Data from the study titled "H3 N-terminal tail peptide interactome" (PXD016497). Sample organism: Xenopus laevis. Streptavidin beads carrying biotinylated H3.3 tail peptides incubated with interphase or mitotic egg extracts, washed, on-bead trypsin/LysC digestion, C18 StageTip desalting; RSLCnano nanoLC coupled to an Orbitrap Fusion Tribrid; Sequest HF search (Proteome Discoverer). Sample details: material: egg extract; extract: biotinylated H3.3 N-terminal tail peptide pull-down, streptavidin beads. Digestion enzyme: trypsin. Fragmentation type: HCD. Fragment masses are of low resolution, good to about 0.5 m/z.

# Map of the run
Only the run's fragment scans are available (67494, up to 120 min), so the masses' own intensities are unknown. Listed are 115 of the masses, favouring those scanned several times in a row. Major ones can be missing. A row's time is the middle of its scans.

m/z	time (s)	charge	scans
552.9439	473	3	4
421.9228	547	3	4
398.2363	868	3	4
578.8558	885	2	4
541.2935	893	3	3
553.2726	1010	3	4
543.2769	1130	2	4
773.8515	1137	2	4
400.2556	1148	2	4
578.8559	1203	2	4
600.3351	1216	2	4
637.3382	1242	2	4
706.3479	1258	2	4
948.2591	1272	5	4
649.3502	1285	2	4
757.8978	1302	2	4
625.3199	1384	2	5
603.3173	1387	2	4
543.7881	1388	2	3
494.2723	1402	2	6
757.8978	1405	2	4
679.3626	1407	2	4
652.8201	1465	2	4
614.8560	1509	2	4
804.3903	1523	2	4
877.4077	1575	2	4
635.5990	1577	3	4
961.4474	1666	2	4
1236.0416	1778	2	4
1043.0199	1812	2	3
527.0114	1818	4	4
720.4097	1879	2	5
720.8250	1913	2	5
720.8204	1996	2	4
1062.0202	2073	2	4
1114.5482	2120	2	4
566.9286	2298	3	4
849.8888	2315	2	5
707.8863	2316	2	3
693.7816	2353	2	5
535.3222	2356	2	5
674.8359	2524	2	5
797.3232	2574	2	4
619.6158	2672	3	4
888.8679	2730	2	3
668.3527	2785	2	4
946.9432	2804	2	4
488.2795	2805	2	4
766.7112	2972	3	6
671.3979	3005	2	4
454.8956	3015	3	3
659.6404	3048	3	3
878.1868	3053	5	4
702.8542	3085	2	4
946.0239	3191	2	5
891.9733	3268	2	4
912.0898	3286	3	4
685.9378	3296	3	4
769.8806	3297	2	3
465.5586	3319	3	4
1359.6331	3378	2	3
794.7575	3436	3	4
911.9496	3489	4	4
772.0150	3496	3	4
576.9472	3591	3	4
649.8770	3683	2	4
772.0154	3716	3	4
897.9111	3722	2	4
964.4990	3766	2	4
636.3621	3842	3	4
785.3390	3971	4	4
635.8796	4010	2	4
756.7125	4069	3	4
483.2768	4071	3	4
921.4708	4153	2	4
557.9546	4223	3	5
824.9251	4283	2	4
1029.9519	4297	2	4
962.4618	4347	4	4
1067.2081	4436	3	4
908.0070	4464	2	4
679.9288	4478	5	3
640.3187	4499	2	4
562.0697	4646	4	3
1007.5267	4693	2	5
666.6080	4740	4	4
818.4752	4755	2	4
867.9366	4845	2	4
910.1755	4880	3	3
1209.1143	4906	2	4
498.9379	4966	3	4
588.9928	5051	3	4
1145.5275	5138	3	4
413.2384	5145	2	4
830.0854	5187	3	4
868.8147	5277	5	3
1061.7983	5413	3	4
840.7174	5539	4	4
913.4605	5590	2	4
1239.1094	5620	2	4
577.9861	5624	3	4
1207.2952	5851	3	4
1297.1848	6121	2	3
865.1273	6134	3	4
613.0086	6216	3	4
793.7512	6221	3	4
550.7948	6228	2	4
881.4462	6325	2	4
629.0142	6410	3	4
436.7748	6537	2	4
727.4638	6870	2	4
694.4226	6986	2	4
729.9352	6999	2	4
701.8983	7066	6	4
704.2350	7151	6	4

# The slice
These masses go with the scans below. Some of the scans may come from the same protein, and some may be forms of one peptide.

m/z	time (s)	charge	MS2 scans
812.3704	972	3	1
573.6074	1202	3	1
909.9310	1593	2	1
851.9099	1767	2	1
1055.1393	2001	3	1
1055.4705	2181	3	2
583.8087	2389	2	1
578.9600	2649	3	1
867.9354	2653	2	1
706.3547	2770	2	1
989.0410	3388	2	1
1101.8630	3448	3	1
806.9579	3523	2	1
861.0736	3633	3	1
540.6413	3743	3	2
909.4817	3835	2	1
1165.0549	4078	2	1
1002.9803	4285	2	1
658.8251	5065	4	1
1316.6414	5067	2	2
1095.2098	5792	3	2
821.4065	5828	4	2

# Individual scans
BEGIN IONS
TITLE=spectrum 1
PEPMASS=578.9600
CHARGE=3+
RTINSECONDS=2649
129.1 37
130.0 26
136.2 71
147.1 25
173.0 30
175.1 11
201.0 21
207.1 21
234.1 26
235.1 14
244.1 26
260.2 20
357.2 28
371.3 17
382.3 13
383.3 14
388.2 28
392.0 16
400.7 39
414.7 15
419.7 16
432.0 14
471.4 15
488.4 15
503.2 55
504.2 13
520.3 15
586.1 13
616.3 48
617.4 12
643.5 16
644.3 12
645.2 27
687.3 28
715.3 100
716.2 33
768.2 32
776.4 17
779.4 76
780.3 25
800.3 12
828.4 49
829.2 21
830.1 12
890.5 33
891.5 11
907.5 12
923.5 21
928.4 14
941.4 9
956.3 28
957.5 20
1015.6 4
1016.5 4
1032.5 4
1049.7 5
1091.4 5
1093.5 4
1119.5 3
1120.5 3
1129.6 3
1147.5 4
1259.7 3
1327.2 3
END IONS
ID: AENRDELQYLDQIK, very strong, 99%
Peak labels:
129.1	y1-H2O
136.2	immonium Y
147.1	y1
173.0	a2
201.0	b2
260.2	y2
371.3	y3-NH3
388.2	y3
414.7	b7++
503.2	y4
504.2	y4 isotope
586.1	b5
616.3	y5
617.4	y5 isotope
715.3	b6
716.2	b6 isotope
768.2	y12++
779.4	y6
780.3	y6 isotope
828.4	b7
829.2	b7 isotope
907.5	y7
956.3	b8
957.5	b8 isotope
1091.4	a9
1119.5	b9

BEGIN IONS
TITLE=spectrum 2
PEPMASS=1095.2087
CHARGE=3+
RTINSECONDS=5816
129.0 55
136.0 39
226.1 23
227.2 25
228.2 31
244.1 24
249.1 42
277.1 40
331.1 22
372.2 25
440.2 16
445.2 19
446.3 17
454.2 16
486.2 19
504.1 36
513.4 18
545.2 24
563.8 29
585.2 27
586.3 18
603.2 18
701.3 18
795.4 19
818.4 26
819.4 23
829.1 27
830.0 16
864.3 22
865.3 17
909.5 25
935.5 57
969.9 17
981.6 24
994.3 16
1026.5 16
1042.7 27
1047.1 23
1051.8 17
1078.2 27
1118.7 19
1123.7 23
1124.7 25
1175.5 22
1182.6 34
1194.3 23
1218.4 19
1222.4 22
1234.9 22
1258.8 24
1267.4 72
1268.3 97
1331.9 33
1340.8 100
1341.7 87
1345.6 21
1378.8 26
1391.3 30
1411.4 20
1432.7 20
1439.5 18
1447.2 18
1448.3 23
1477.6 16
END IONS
ID: EFLNVFGNDYNTPDGTGVRDYIHIVDLAK selected as M+1, strong, 90%
Peak labels:
129.0	y1-H2O
136.0	immonium Y
249.1	a2
277.1	b2
331.1	y3
372.2	b3-H2O
486.2	b4-H2O
504.1	b4
545.2	y5
585.2	b5-H2O
603.2	b5
795.4	y7
829.1	y15++
1042.7	y19++
1267.4	y23++
1340.8	y24++
1447.2	y26++

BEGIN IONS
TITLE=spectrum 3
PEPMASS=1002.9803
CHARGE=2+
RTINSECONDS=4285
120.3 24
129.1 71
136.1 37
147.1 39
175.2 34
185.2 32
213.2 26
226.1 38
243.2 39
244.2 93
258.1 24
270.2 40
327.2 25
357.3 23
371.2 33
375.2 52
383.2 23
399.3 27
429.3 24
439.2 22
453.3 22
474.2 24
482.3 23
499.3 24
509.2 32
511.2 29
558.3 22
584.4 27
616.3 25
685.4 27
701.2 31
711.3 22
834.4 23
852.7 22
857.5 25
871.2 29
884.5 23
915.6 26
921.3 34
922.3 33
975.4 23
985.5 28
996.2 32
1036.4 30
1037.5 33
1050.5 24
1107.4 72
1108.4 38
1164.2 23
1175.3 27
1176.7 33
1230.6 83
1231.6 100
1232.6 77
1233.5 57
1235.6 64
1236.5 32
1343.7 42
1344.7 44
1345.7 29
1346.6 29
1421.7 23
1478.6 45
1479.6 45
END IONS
ID: GVLEQGWQADSATGMVMPK, very strong, 99%
Peak labels:
129.1	a2
147.1	y1
226.1	y2-H2O
244.2	y2
270.2	b3
357.3	y3-H2O
371.2	a4
375.2	y3
399.3	b4
474.2	y4
499.3	a5
509.2	b5-H2O
584.4	b6
711.3	y13++
834.4	y8
921.3	y9
1036.4	y10
1107.4	y11
1108.4	y11 isotope
1235.6	y12
1236.5	y12 isotope
1343.7	b13
1421.7	y13
1478.6	y14
1479.6	y14 isotope

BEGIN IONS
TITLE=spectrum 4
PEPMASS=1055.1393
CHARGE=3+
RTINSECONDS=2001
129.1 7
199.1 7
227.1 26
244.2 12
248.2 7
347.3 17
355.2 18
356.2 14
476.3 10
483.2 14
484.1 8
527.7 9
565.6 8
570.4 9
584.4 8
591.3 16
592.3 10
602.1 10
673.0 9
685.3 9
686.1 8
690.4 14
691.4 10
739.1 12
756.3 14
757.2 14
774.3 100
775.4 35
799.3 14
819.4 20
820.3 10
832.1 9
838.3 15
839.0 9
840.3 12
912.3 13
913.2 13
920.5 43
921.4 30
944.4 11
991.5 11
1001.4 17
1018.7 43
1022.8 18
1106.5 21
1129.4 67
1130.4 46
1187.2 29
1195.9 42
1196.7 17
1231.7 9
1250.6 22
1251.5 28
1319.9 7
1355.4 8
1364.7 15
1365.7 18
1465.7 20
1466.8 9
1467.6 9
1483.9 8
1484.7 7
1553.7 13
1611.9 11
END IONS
ID: KDNEDTAPEEPEQQSTNGSSVTEVDEVTK, very strong, 99%
Peak labels:
129.1	y1-H2O
227.1	b2-NH3
244.2	b2 or b4++
248.2	y2
347.3	y3
476.3	y4
565.6	b10++
591.3	y5
602.1	b5
685.3	b6-H2O
690.4	y6
756.3	b7-H2O
774.3	b7
775.4	b7 isotope
819.4	y7
820.3	y7 isotope
832.1	y16-H2O++
920.5	y8
921.4	y8 isotope
1106.5	y10
1129.4	b10
1130.4	b10 isotope
1195.9	y22++
1250.6	y12
1355.4	b12
1364.7	y13
1465.7	y14
1466.8	y14 isotope

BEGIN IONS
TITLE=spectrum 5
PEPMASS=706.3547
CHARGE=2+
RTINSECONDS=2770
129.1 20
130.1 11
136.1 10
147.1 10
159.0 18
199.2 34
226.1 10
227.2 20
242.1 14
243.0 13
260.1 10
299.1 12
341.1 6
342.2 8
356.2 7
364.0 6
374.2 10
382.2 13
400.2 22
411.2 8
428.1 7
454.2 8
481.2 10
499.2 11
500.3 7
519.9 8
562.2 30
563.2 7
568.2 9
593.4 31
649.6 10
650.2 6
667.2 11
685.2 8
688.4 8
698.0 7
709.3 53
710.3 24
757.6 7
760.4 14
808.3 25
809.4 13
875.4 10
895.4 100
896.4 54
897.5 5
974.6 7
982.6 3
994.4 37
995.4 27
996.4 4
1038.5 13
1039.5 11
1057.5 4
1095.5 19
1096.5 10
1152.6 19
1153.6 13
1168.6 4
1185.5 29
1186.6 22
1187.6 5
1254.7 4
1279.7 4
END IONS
ID: TGTGTVSVFGMQAR, very strong, 99%
Peak labels:
159.0	b2
242.1	b3-H2O
260.1	b3
299.1	b4-H2O
356.2	y3-H2O
374.2	y3
400.2	b5-H2O
499.2	b6-H2O
562.2	y5
563.2	y5 isotope
685.2	b8-H2O
709.3	y6
710.3	y6 isotope
808.3	y7
809.4	y7 isotope
895.4	y8
896.4	y8 isotope
994.4	y9
995.4	y9 isotope
1038.5	b11
1095.5	y10
1096.5	y10 isotope
1152.6	y11
1153.6	y11 isotope

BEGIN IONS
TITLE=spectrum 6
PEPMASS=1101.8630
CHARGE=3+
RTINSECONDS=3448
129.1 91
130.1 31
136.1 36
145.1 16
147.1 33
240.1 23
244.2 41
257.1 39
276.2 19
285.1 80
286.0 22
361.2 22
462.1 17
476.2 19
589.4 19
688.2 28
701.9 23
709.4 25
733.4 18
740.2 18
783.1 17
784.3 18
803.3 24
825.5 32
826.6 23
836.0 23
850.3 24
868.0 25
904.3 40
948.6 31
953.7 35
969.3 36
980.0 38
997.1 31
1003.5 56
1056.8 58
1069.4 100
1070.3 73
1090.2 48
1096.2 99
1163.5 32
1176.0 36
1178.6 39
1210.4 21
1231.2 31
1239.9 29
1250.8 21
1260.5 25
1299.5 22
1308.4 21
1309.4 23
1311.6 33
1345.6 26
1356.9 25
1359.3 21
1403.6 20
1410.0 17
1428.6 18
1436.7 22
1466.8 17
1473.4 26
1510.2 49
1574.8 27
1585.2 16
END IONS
ID: HFGAEYKDTHTDYSGQGVDQLQHVIDTIK selected as M+1, strong, 95%
Peak labels:
129.1	y1-H2O
136.1	immonium Y
147.1	y1
257.1	a2
285.1	b2
361.2	y3
476.2	y4
589.4	y5
688.2	y6 or b6-NH3
701.9	b12++
733.4	y13++
784.3	b21+++
825.5	y7
953.7	y8
1176.0	b21++
1239.9	b22++
1308.4	b23++
1436.7	y25-H2O++
1510.2	y27++

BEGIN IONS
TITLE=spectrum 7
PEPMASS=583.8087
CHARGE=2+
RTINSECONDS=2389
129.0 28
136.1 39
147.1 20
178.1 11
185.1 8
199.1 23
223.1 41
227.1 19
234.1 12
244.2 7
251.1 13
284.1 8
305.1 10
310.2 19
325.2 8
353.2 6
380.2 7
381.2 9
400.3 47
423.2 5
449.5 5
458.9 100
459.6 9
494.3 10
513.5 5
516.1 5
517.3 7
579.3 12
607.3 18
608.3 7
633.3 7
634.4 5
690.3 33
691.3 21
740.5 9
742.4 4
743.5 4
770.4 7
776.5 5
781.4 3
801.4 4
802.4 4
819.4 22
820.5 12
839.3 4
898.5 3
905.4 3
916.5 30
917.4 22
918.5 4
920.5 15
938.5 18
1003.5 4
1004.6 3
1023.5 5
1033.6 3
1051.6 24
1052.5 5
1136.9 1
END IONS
ID: YSPEGPLIYK, very strong, 99%
Peak labels:
129.0	y1-H2O
147.1	y1
223.1	a2
251.1	b2
310.2	y2
423.2	y3
458.9	y8++
516.1	b5-H2O
633.3	y5
690.3	y6
801.4	y7-H2O
802.4	y7-NH3
819.4	y7
820.5	y7 isotope
898.5	y8-H2O
916.5	y8
917.4	y8 isotope

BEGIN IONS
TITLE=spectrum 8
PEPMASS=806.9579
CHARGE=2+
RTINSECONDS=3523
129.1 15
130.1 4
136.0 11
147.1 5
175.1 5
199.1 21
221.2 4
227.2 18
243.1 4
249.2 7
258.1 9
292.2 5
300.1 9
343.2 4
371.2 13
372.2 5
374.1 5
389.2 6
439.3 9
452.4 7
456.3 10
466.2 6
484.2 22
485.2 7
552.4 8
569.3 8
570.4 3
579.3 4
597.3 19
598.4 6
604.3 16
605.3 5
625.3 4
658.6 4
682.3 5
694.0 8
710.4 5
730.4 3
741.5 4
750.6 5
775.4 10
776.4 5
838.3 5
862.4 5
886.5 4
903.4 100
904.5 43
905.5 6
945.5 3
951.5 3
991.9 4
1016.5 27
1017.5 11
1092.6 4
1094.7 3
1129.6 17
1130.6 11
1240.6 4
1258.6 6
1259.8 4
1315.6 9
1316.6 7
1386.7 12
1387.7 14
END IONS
ID: LLAGELLPSDGMIRK, very strong, 99%
Peak labels:
129.1	y1-H2O
147.1	y1
199.1	a2
227.2	b2
452.4	y8++
456.3	a5
466.2	b5-H2O
484.2	b5
485.2	b5 isotope
569.3	a6
579.3	b6-H2O
597.3	b6
598.4	b6 isotope
604.3	y5
605.3	y5 isotope
694.0	y13++
710.4	b7
750.6	y14++
903.4	y8
904.5	y8 isotope
1016.5	y9
1017.5	y9 isotope
1129.6	y10
1130.6	y10 isotope
1240.6	y11-H2O
1258.6	y11
1259.8	y11 isotope
1315.6	y12
1316.6	y12 isotope
1386.7	y13

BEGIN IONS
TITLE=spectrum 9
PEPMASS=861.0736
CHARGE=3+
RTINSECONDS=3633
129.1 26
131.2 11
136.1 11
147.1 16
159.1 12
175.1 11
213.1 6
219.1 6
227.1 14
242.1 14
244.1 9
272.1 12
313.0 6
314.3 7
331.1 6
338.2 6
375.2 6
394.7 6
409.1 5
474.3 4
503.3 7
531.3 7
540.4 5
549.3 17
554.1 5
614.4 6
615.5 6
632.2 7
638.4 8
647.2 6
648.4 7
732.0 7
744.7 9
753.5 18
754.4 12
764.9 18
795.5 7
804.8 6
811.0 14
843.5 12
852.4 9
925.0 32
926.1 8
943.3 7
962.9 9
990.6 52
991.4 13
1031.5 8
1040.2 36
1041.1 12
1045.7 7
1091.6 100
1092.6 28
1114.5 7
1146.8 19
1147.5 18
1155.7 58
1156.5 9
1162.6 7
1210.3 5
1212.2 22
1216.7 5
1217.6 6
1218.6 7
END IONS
ID: SALQCVMEVDTERNMLEKEAER, very strong, 99%
Peak labels:
131.2	a2
159.1	b2
175.1	y1
244.1	a3
272.1	b3
375.2	y3
614.4	y5-H2O
632.2	y5
638.4	y10++
732.0	b13++
753.5	y12++
811.0	y13++
925.0	y15++
990.6	y16++
1040.2	y17++
1091.6	y18++
1146.8	y19-H2O++
1155.7	y19++
1212.2	y20++

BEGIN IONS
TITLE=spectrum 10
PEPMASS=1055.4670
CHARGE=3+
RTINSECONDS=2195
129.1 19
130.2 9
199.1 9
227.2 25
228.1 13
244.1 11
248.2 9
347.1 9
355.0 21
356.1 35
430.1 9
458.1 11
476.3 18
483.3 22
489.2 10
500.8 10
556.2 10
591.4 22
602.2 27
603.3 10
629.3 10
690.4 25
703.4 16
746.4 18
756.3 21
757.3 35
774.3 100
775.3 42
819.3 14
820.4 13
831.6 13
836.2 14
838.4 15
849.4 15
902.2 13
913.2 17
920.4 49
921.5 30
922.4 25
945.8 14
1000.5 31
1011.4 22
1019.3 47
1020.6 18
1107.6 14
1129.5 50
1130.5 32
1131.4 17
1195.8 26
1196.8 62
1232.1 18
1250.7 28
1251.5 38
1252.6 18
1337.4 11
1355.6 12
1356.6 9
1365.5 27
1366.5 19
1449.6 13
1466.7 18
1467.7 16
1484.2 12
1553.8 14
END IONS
ID: KDNEDTAPEEPEQQSTN(+0.98)GSSVTEVDEVTK, weak, 45%
Peak labels:
129.1	y1-H2O
227.2	b2-NH3
244.1	b2
248.2	y2
347.1	y3
476.3	y4
500.8	b9++
591.4	y5
602.2	b5
603.3	b5 isotope
690.4	y6
703.4	b6
746.4	a7
756.3	b7-H2O
757.3	b7-NH3
774.3	b7
775.3	b7 isotope
819.3	y7
920.4	y8
921.5	y8 isotope
1000.5	b9
1019.3	y9
1129.5	b10
1130.5	b10 isotope
1250.7	y12
1355.6	b12
1356.6	b12 isotope
1365.5	y13
1366.5	y13 isotope
1466.7	y14
1467.7	y14 isotope
1553.8	y15

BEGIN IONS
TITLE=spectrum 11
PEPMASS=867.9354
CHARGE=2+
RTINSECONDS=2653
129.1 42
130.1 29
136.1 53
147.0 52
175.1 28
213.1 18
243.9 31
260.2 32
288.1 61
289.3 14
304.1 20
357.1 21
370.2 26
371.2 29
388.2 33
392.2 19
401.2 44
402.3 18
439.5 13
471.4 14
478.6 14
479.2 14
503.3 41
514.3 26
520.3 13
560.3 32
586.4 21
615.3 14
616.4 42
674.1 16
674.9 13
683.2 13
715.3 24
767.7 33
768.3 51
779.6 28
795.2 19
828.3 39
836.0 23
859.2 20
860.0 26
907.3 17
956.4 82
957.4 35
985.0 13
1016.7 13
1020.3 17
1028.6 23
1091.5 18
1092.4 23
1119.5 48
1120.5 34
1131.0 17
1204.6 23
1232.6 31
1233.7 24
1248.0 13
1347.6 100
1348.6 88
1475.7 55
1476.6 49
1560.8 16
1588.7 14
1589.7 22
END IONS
The same neutral mass as scan 1, in a different charge state and at about the same time. Recurring here: that scan's b9, y1, y2, y3, y4, y5, y6 and y12++.
ID: AENRDELQYLDQIK, very strong, 99%
Peak labels:
129.1	y1-H2O
136.1	immonium Y
147.0	y1
260.2	y2
370.2	y3-H2O
371.2	y3-NH3
388.2	y3
471.4	b4
503.3	y4
560.3	b9++
586.4	b5
616.4	y5
715.3	b6
768.3	y12++
779.6	y6
828.3	b7
859.2	prec-H2O++
956.4	b8
957.4	b8 isotope
1091.5	a9
1119.5	b9
1120.5	b9 isotope
1204.6	a10
1232.6	b10
1233.7	b10 isotope
1347.6	b11
1348.6	b11 isotope
1475.7	b12
1476.6	b12 isotope
1560.8	a13
1588.7	b13

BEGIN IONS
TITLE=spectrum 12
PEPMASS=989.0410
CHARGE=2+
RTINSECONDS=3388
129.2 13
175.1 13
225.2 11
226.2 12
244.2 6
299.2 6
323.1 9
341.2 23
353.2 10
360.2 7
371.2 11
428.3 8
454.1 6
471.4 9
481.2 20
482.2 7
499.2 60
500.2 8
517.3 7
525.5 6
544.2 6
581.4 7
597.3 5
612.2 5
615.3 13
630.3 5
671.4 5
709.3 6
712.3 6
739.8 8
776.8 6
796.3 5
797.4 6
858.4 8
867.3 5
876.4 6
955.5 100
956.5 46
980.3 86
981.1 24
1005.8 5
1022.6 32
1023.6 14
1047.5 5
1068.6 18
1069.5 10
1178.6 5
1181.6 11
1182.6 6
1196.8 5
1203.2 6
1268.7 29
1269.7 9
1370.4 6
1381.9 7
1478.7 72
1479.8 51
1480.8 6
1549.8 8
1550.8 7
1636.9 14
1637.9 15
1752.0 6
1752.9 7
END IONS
ID: KPDSAPLSLIPNEQQLAR, very strong, 99%
Peak labels:
175.1	y1
226.2	b2
323.1	b3-H2O
341.2	b3
428.3	b4
471.4	a5
481.2	b5-H2O
499.2	b5
500.2	b5 isotope
597.3	y5-H2O
615.3	y5
709.3	b7
739.8	y13++
796.3	b8
858.4	y7
876.4	y16++
955.5	y8
956.5	y8 isotope
980.3	prec-H2O++
1022.6	b10
1023.6	b10 isotope
1068.6	y9
1069.5	y9 isotope
1181.6	y10
1182.6	y10 isotope
1268.7	y11
1269.7	y11 isotope
1381.9	y12
1478.7	y13
1479.8	y13 isotope
1549.8	y14
1550.8	y14 isotope
1636.9	y15
1637.9	y15 isotope
1752.0	y16
1752.9	y16 isotope

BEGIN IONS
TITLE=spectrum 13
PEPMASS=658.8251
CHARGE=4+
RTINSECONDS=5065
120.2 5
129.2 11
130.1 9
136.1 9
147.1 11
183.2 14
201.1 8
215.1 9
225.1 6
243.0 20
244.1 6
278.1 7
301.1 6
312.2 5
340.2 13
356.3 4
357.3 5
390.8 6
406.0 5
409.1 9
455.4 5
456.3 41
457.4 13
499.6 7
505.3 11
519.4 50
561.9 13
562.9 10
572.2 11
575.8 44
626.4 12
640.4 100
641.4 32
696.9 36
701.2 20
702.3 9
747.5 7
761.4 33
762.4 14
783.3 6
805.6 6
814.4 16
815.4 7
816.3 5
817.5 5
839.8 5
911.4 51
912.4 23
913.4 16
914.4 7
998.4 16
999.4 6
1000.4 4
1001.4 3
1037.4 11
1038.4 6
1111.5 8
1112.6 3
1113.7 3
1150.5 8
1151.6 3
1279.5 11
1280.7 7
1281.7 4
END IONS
ID: YHQHLTEQLELELSPLEYMMK, very strong, 99%
Peak labels:
129.2	y1-H2O
136.1	immonium Y
147.1	y1
215.1	b3++
278.1	y2
301.1	b2
340.2	b5++
390.8	b6++
409.1	y3
455.4	b7++
456.3	y7++
519.4	b8++
572.2	y4
575.8	b9++
640.4	b10++
696.9	b11++
701.2	y5
702.3	y5 isotope
761.4	b12++
814.4	y6
815.4	y6 isotope
911.4	y7
912.4	y7 isotope
998.4	y8
999.4	y8 isotope
1037.4	b8
1038.4	b8 isotope
1111.5	y9
1150.5	b9
1151.6	b9 isotope
1279.5	b10
1280.7	b10 isotope

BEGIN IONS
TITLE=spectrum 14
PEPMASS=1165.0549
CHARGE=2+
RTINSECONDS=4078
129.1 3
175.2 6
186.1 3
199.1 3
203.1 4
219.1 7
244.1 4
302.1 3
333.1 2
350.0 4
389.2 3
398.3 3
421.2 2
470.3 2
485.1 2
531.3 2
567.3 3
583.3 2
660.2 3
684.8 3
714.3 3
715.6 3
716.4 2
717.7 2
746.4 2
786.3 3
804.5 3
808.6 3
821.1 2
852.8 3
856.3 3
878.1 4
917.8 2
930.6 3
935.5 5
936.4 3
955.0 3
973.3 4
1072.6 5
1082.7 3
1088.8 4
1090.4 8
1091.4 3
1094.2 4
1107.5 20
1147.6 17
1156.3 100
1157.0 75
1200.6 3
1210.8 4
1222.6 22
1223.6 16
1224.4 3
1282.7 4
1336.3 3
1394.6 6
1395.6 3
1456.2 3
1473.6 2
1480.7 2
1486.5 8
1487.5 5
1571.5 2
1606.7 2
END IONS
ID: QGFSTREEGDLGPVYGFQWR, strong, 90%
Peak labels:
175.2	y1
186.1	b2
333.1	b3
660.2	b6-NH3
856.3	y6
935.5	b8
936.4	b8 isotope
1072.6	y18++
1090.4	b10-NH3
1091.4	b10-NH3 isotope
1107.5	b10
1156.3	prec-H2O++
1157.0	prec-NH3++
1222.6	y10
1223.6	y10 isotope
1394.6	y12
1395.6	y12 isotope
1473.6	b14

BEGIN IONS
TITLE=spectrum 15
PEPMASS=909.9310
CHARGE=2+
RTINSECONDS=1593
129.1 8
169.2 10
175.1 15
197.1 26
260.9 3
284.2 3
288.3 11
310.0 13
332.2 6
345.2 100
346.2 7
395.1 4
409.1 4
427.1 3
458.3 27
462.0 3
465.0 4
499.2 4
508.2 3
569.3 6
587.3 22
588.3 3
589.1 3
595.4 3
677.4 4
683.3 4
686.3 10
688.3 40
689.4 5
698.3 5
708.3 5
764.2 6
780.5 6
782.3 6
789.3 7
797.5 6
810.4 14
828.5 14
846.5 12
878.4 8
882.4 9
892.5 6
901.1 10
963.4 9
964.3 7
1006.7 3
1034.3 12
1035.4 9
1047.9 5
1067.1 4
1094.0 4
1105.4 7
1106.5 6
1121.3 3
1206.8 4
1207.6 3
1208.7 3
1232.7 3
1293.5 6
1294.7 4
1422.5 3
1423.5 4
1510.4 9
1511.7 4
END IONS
ID: PVISESTAASSCPEQGAGK, very strong, 99%
Peak labels:
129.1	y1-H2O
169.2	a2
197.1	b2
310.0	b3
332.2	y4
508.2	b5-H2O
686.3	y7
789.3	y8
828.5	a9
901.1	prec-H2O++
963.4	y10
1034.3	y11
1035.4	y11 isotope
1293.5	y14
1294.7	y14 isotope
1422.5	y15

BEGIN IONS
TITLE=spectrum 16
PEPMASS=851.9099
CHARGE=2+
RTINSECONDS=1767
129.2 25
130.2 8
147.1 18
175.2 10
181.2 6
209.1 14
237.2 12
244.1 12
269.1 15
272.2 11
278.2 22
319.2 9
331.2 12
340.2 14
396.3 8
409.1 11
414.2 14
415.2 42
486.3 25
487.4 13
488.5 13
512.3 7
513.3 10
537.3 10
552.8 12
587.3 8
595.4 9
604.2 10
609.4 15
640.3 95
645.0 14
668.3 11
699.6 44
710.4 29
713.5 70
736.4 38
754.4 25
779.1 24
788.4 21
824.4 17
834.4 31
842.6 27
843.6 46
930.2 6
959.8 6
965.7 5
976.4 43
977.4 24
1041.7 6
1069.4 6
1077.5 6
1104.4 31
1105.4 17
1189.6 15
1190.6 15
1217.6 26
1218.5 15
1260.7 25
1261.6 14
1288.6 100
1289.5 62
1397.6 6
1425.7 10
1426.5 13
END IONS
ID: RFNWEQDQIAHMK, very strong, 99%
Peak labels:
129.2	a1 or y1-H2O
147.1	y1
278.2	y2
415.2	y3
486.3	y4
552.8	b8++
587.3	b4-NH3
604.2	b4
609.4	b9++
645.0	b10++
710.4	y6-NH3
713.5	b11++
779.1	b12++
824.4	y7-H2O
976.4	b7
977.4	b7 isotope
1104.4	b8
1105.4	b8 isotope
1189.6	a9
1217.6	b9
1218.5	b9 isotope
1288.6	b10
1289.5	b10 isotope
1397.6	a11
1425.7	b11

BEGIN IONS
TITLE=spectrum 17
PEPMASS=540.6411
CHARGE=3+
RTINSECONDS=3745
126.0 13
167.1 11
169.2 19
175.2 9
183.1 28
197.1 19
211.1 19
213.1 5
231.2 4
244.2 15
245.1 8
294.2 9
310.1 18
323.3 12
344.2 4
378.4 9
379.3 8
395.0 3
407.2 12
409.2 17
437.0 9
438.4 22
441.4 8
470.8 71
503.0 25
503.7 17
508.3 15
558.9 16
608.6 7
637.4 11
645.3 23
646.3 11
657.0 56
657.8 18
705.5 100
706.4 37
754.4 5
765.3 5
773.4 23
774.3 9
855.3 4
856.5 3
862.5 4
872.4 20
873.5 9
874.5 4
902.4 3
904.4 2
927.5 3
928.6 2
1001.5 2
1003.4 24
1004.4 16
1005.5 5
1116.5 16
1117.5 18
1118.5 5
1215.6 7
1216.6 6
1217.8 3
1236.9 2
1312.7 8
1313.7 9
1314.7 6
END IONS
ID: IPPPVIMVQHVSFR, very strong, 99%
Peak labels:
175.2	y1
183.1	a2
211.1	b2
323.3	y5++
409.2	y3
437.0	y7++
438.4	y11+++
470.8	y12+++
508.3	y4
558.9	y9++
608.6	y10++
645.3	y5
646.3	y5 isotope
657.0	y11++
705.5	y12++
754.4	y13++
773.4	y6
774.3	y6 isotope
872.4	y7
873.5	y7 isotope
1003.4	y8
1004.4	y8 isotope
1116.5	y9
1215.6	y10
1216.6	y10 isotope
1312.7	y11

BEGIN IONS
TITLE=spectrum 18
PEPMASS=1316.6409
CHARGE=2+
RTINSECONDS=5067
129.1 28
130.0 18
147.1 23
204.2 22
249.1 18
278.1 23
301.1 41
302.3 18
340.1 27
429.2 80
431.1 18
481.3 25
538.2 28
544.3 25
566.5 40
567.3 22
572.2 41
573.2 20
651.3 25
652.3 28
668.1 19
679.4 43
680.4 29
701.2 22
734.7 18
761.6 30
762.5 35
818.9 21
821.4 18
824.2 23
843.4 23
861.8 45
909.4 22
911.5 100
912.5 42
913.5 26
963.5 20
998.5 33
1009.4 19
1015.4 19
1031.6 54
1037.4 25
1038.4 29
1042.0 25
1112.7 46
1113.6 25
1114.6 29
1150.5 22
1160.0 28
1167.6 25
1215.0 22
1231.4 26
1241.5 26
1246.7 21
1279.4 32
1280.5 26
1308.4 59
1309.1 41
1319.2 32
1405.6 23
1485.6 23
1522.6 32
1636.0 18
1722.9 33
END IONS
The same neutral mass as scan 13, in a different charge state and at about the same time. The peaks in common include scan 13's b9, b12++, y1, y2, y4, y5, y7 and y8.
ID: YHQHLTEQLELELSPLEYMMK, very strong, 99%
Peak labels:
129.1	y1-H2O
147.1	y1
278.1	y2
301.1	b2
429.2	b3
538.2	a4
572.2	y4
573.2	y4 isotope
651.3	a5
679.4	b5
701.2	y5
761.6	b12++
909.4	b7
911.5	y7
912.5	y7 isotope
998.5	y8
1037.4	b8
1112.7	b18++
1150.5	b9

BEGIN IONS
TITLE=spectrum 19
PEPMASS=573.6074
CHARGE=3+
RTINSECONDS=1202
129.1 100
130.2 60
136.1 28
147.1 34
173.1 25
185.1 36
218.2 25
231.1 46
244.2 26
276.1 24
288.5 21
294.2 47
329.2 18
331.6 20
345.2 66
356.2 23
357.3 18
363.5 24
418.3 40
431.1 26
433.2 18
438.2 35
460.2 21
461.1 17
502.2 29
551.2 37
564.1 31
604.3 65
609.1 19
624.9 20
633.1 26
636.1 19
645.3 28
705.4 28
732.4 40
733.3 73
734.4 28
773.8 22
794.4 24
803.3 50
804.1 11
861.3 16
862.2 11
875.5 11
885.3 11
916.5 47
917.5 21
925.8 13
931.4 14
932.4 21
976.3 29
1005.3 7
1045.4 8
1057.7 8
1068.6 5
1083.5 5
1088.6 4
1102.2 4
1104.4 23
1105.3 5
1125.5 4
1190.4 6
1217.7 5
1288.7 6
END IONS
Relative to scan 16, the neutral mass is about 16.00 Da heavier. Shared peaks include that scan's b4, b7, b8, b9, b9++, b10, b10++ and y1. Moved by the same mass: scan 16's y2 to 294.2, y4 to 502.2.
ID: RFNWEQDQIAHM(+15.99)K, very strong, 99%
Peak labels:
129.1	a1 or y1-H2O
147.1	y1
276.1	a2 or y2-H2O
294.2	y2
418.3	b3
431.1	y3 or b6++
502.2	y4
604.3	b4
609.1	b9++
645.3	b10++
705.4	a5
733.3	b5
734.4	b5 isotope
861.3	b6
862.2	b6 isotope
976.3	b7
1104.4	b8
1105.3	b8 isotope
1217.7	b9
1288.7	b10

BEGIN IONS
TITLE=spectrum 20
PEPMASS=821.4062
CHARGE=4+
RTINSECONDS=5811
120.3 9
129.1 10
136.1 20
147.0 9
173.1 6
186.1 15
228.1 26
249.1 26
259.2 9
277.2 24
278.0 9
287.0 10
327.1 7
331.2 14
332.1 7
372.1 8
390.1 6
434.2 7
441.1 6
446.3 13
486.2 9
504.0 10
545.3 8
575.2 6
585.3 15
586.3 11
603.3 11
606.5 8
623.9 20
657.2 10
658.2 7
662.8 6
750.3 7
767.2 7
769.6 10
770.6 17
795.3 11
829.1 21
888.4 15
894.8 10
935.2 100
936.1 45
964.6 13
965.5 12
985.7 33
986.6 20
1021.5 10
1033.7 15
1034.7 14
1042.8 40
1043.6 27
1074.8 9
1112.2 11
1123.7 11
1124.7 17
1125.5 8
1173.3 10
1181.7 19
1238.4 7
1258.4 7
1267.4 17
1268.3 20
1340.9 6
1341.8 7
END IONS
ID: EFLNVFGNDYNTPDGTGVRDYIHIVDLAK, very strong, 99%
Peak labels:
120.3	immonium F
129.1	y1-H2O
136.1	immonium Y
147.0	y1
249.1	a2
259.2	b2-H2O
277.2	b2
331.2	y3
372.1	b3-H2O
390.1	b3
446.3	y4
486.2	b4-H2O
545.3	y5
575.2	a5
585.3	b5-H2O
603.3	b5
623.9	y17+++
750.3	b6
795.3	y7
829.1	y15++
935.2	y17++
985.7	y18++
1033.7	y19-H2O++
1042.8	y19++
1181.7	y21++
1238.4	y22++
1267.4	y23++
1340.9	y24++

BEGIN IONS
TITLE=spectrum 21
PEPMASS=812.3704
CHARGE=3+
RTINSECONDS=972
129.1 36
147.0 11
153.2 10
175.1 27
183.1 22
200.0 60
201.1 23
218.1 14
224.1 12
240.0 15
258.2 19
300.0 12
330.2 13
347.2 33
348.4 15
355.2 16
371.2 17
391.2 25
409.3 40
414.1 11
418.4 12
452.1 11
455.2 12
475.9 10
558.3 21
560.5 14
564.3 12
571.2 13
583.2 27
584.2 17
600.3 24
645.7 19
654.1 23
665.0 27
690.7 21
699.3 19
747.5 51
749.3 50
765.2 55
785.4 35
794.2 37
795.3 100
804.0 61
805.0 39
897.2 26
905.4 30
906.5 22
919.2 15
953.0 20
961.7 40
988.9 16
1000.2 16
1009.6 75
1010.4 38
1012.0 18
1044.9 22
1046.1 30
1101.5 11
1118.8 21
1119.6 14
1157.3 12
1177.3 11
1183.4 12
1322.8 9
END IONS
ID: AQFAPSDSETNQLHGSSTTEEAK, very strong, 99%
Peak labels:
129.1	y1-H2O
147.0	y1
200.0	b2
218.1	y2
330.2	b3-NH3 or y3-NH3
347.2	y3 or b3
455.2	y9++
475.9	y4
765.2	y7
804.0	b8
805.0	b8 isotope
1009.6	y19++
1044.9	y20++ or b20++
1046.1	y10
1118.8	y21++

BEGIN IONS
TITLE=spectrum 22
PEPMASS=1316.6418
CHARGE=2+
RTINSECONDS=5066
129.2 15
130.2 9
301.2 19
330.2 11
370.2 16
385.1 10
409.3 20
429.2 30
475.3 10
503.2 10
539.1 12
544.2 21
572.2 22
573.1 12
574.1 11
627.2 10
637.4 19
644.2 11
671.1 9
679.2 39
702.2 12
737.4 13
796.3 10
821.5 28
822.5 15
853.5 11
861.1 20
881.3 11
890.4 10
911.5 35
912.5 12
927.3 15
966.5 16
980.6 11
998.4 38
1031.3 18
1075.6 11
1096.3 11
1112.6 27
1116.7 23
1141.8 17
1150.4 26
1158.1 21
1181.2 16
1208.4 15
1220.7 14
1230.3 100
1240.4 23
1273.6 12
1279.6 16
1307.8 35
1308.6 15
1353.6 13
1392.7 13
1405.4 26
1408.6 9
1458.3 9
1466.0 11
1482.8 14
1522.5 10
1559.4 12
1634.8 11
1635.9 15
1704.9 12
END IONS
The same precursor as scan 18 and at about the same time. Shared peaks include scan 18's b2, b3, b5, b9, b18++, y4, y7 and y8.
ID: YHQHLTEQLELELSPLEYMMK, very strong, 99%
Peak labels:
129.2	y1-H2O
301.2	b2
409.3	y3
429.2	b3
572.2	y4
679.2	b5
796.3	y6-H2O
881.3	a7
911.5	y7
912.5	y7 isotope
927.3	y15++
966.5	b16++
998.4	y8
1112.6	b18++
1150.4	b9
1240.4	y10
1279.6	b10
1307.8	prec-H2O++
1353.6	y11
1392.7	b11
1482.8	y12
1634.8	b13

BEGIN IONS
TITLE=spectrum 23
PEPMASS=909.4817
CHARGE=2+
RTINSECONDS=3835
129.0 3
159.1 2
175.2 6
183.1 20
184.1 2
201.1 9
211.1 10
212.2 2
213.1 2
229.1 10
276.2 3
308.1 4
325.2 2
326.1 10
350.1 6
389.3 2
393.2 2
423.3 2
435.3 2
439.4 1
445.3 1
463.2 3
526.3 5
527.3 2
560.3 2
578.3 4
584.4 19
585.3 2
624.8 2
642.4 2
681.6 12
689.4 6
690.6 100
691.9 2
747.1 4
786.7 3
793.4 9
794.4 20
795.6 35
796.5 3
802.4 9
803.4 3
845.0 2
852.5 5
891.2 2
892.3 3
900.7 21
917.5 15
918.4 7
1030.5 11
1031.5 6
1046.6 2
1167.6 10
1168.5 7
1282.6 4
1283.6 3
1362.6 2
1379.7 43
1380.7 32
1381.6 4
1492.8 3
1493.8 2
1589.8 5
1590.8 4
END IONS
ID: EVPIPDHIDIYHLTR, very strong, 99%
Peak labels:
175.2	y1
201.1	a2
211.1	b2-H2O
229.1	b2
276.2	y2
308.1	b3-H2O
326.1	b3
526.3	y4
527.3	y4 isotope
584.4	y9++
681.6	y11-H2O++
689.4	y5
690.6	y11++
795.6	y13++
802.4	y6
803.4	y6 isotope
845.0	y14++
900.7	prec-H2O++
917.5	y7
918.4	y7 isotope
1030.5	y8
1031.5	y8 isotope
1167.6	y9
1168.5	y9 isotope
1282.6	y10
1283.6	y10 isotope
1379.7	y11
1380.7	y11 isotope
1492.8	y12
1493.8	y12 isotope
1589.8	y13
1590.8	y13 isotope

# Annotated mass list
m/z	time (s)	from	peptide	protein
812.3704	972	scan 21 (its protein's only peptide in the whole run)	AQFAPSDSETNQLHGSSTTEEAK	nme9 (rests on one peptide)
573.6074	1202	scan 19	RFNWEQDQIAHM(+15.99)K	abcf2.S
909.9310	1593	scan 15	PVISESTAASSCPEQGAGK	tyms.L
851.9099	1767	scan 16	RFNWEQDQIAHMK	abcf2.S
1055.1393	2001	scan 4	KDNEDTAPEEPEQQSTNGSSVTEVDEVTK	a variant or close relative of abcf2.S
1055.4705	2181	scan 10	KDNEDTAPEEPEQQSTN(+0.98)GSSVTEVDEVTK (only a guess)	a variant or close relative of abcf2.S, if the peptide is right
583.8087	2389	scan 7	YSPEGPLIYK	abcf2.S
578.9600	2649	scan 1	AENRDELQYLDQIK	tyms.L
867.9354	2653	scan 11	AENRDELQYLDQIK	tyms.L
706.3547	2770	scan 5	TGTGTVSVFGMQAR	tyms.L
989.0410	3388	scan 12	KPDSAPLSLIPNEQQLAR	csn8
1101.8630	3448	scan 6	HFGAEYKDTHTDYSGQGVDQLQHVIDTIK selected as M+1	tyms.L
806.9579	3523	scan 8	LLAGELLPSDGMIRK	abcf2.S
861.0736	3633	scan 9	SALQCVMEVDTERNMLEKEAER	abcf2.S
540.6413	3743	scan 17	IPPPVIMVQHVSFR	abcf2.S
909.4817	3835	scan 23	EVPIPDHIDIYHLTR	abcf2.S
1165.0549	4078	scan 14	QGFSTREEGDLGPVYGFQWR	tyms.L
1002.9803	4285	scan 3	GVLEQGWQADSATGMVMPK	csn8
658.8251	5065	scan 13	YHQHLTEQLELELSPLEYMMK	abcf2.S
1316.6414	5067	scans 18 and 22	YHQHLTEQLELELSPLEYMMK	abcf2.S
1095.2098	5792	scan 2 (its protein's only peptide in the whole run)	EFLNVFGNDYNTPDGTGVRDYIHIVDLAK selected as M+1	gale.L (rests on one peptide)
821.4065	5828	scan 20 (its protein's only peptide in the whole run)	EFLNVFGNDYNTPDGTGVRDYIHIVDLAK	gale.L (rests on one peptide)

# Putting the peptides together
- Scans 1, 5, 6, 11, 14 and 15: 5 peptides of Thymidylate synthase (tyms.L, A1L2V6). These scans cover residues 2-34, 47-60 and 117-165 of its 309 residues.
- Scans 3 and 12: 2 peptides of COP9 signalosome complex subunit 8 (csn8, Q6GQA6). These scans cover residues 149-185 of its 195 residues.
- Scans 4, 7, 8, 9, 13, 16, 17, 18, 19, 22 and 23: 8 peptides of ATP-binding cassette sub-family F member 2 (abcf2.S, A0A8J0SYL0) or of its close relatives. Scan 10 may belong here too.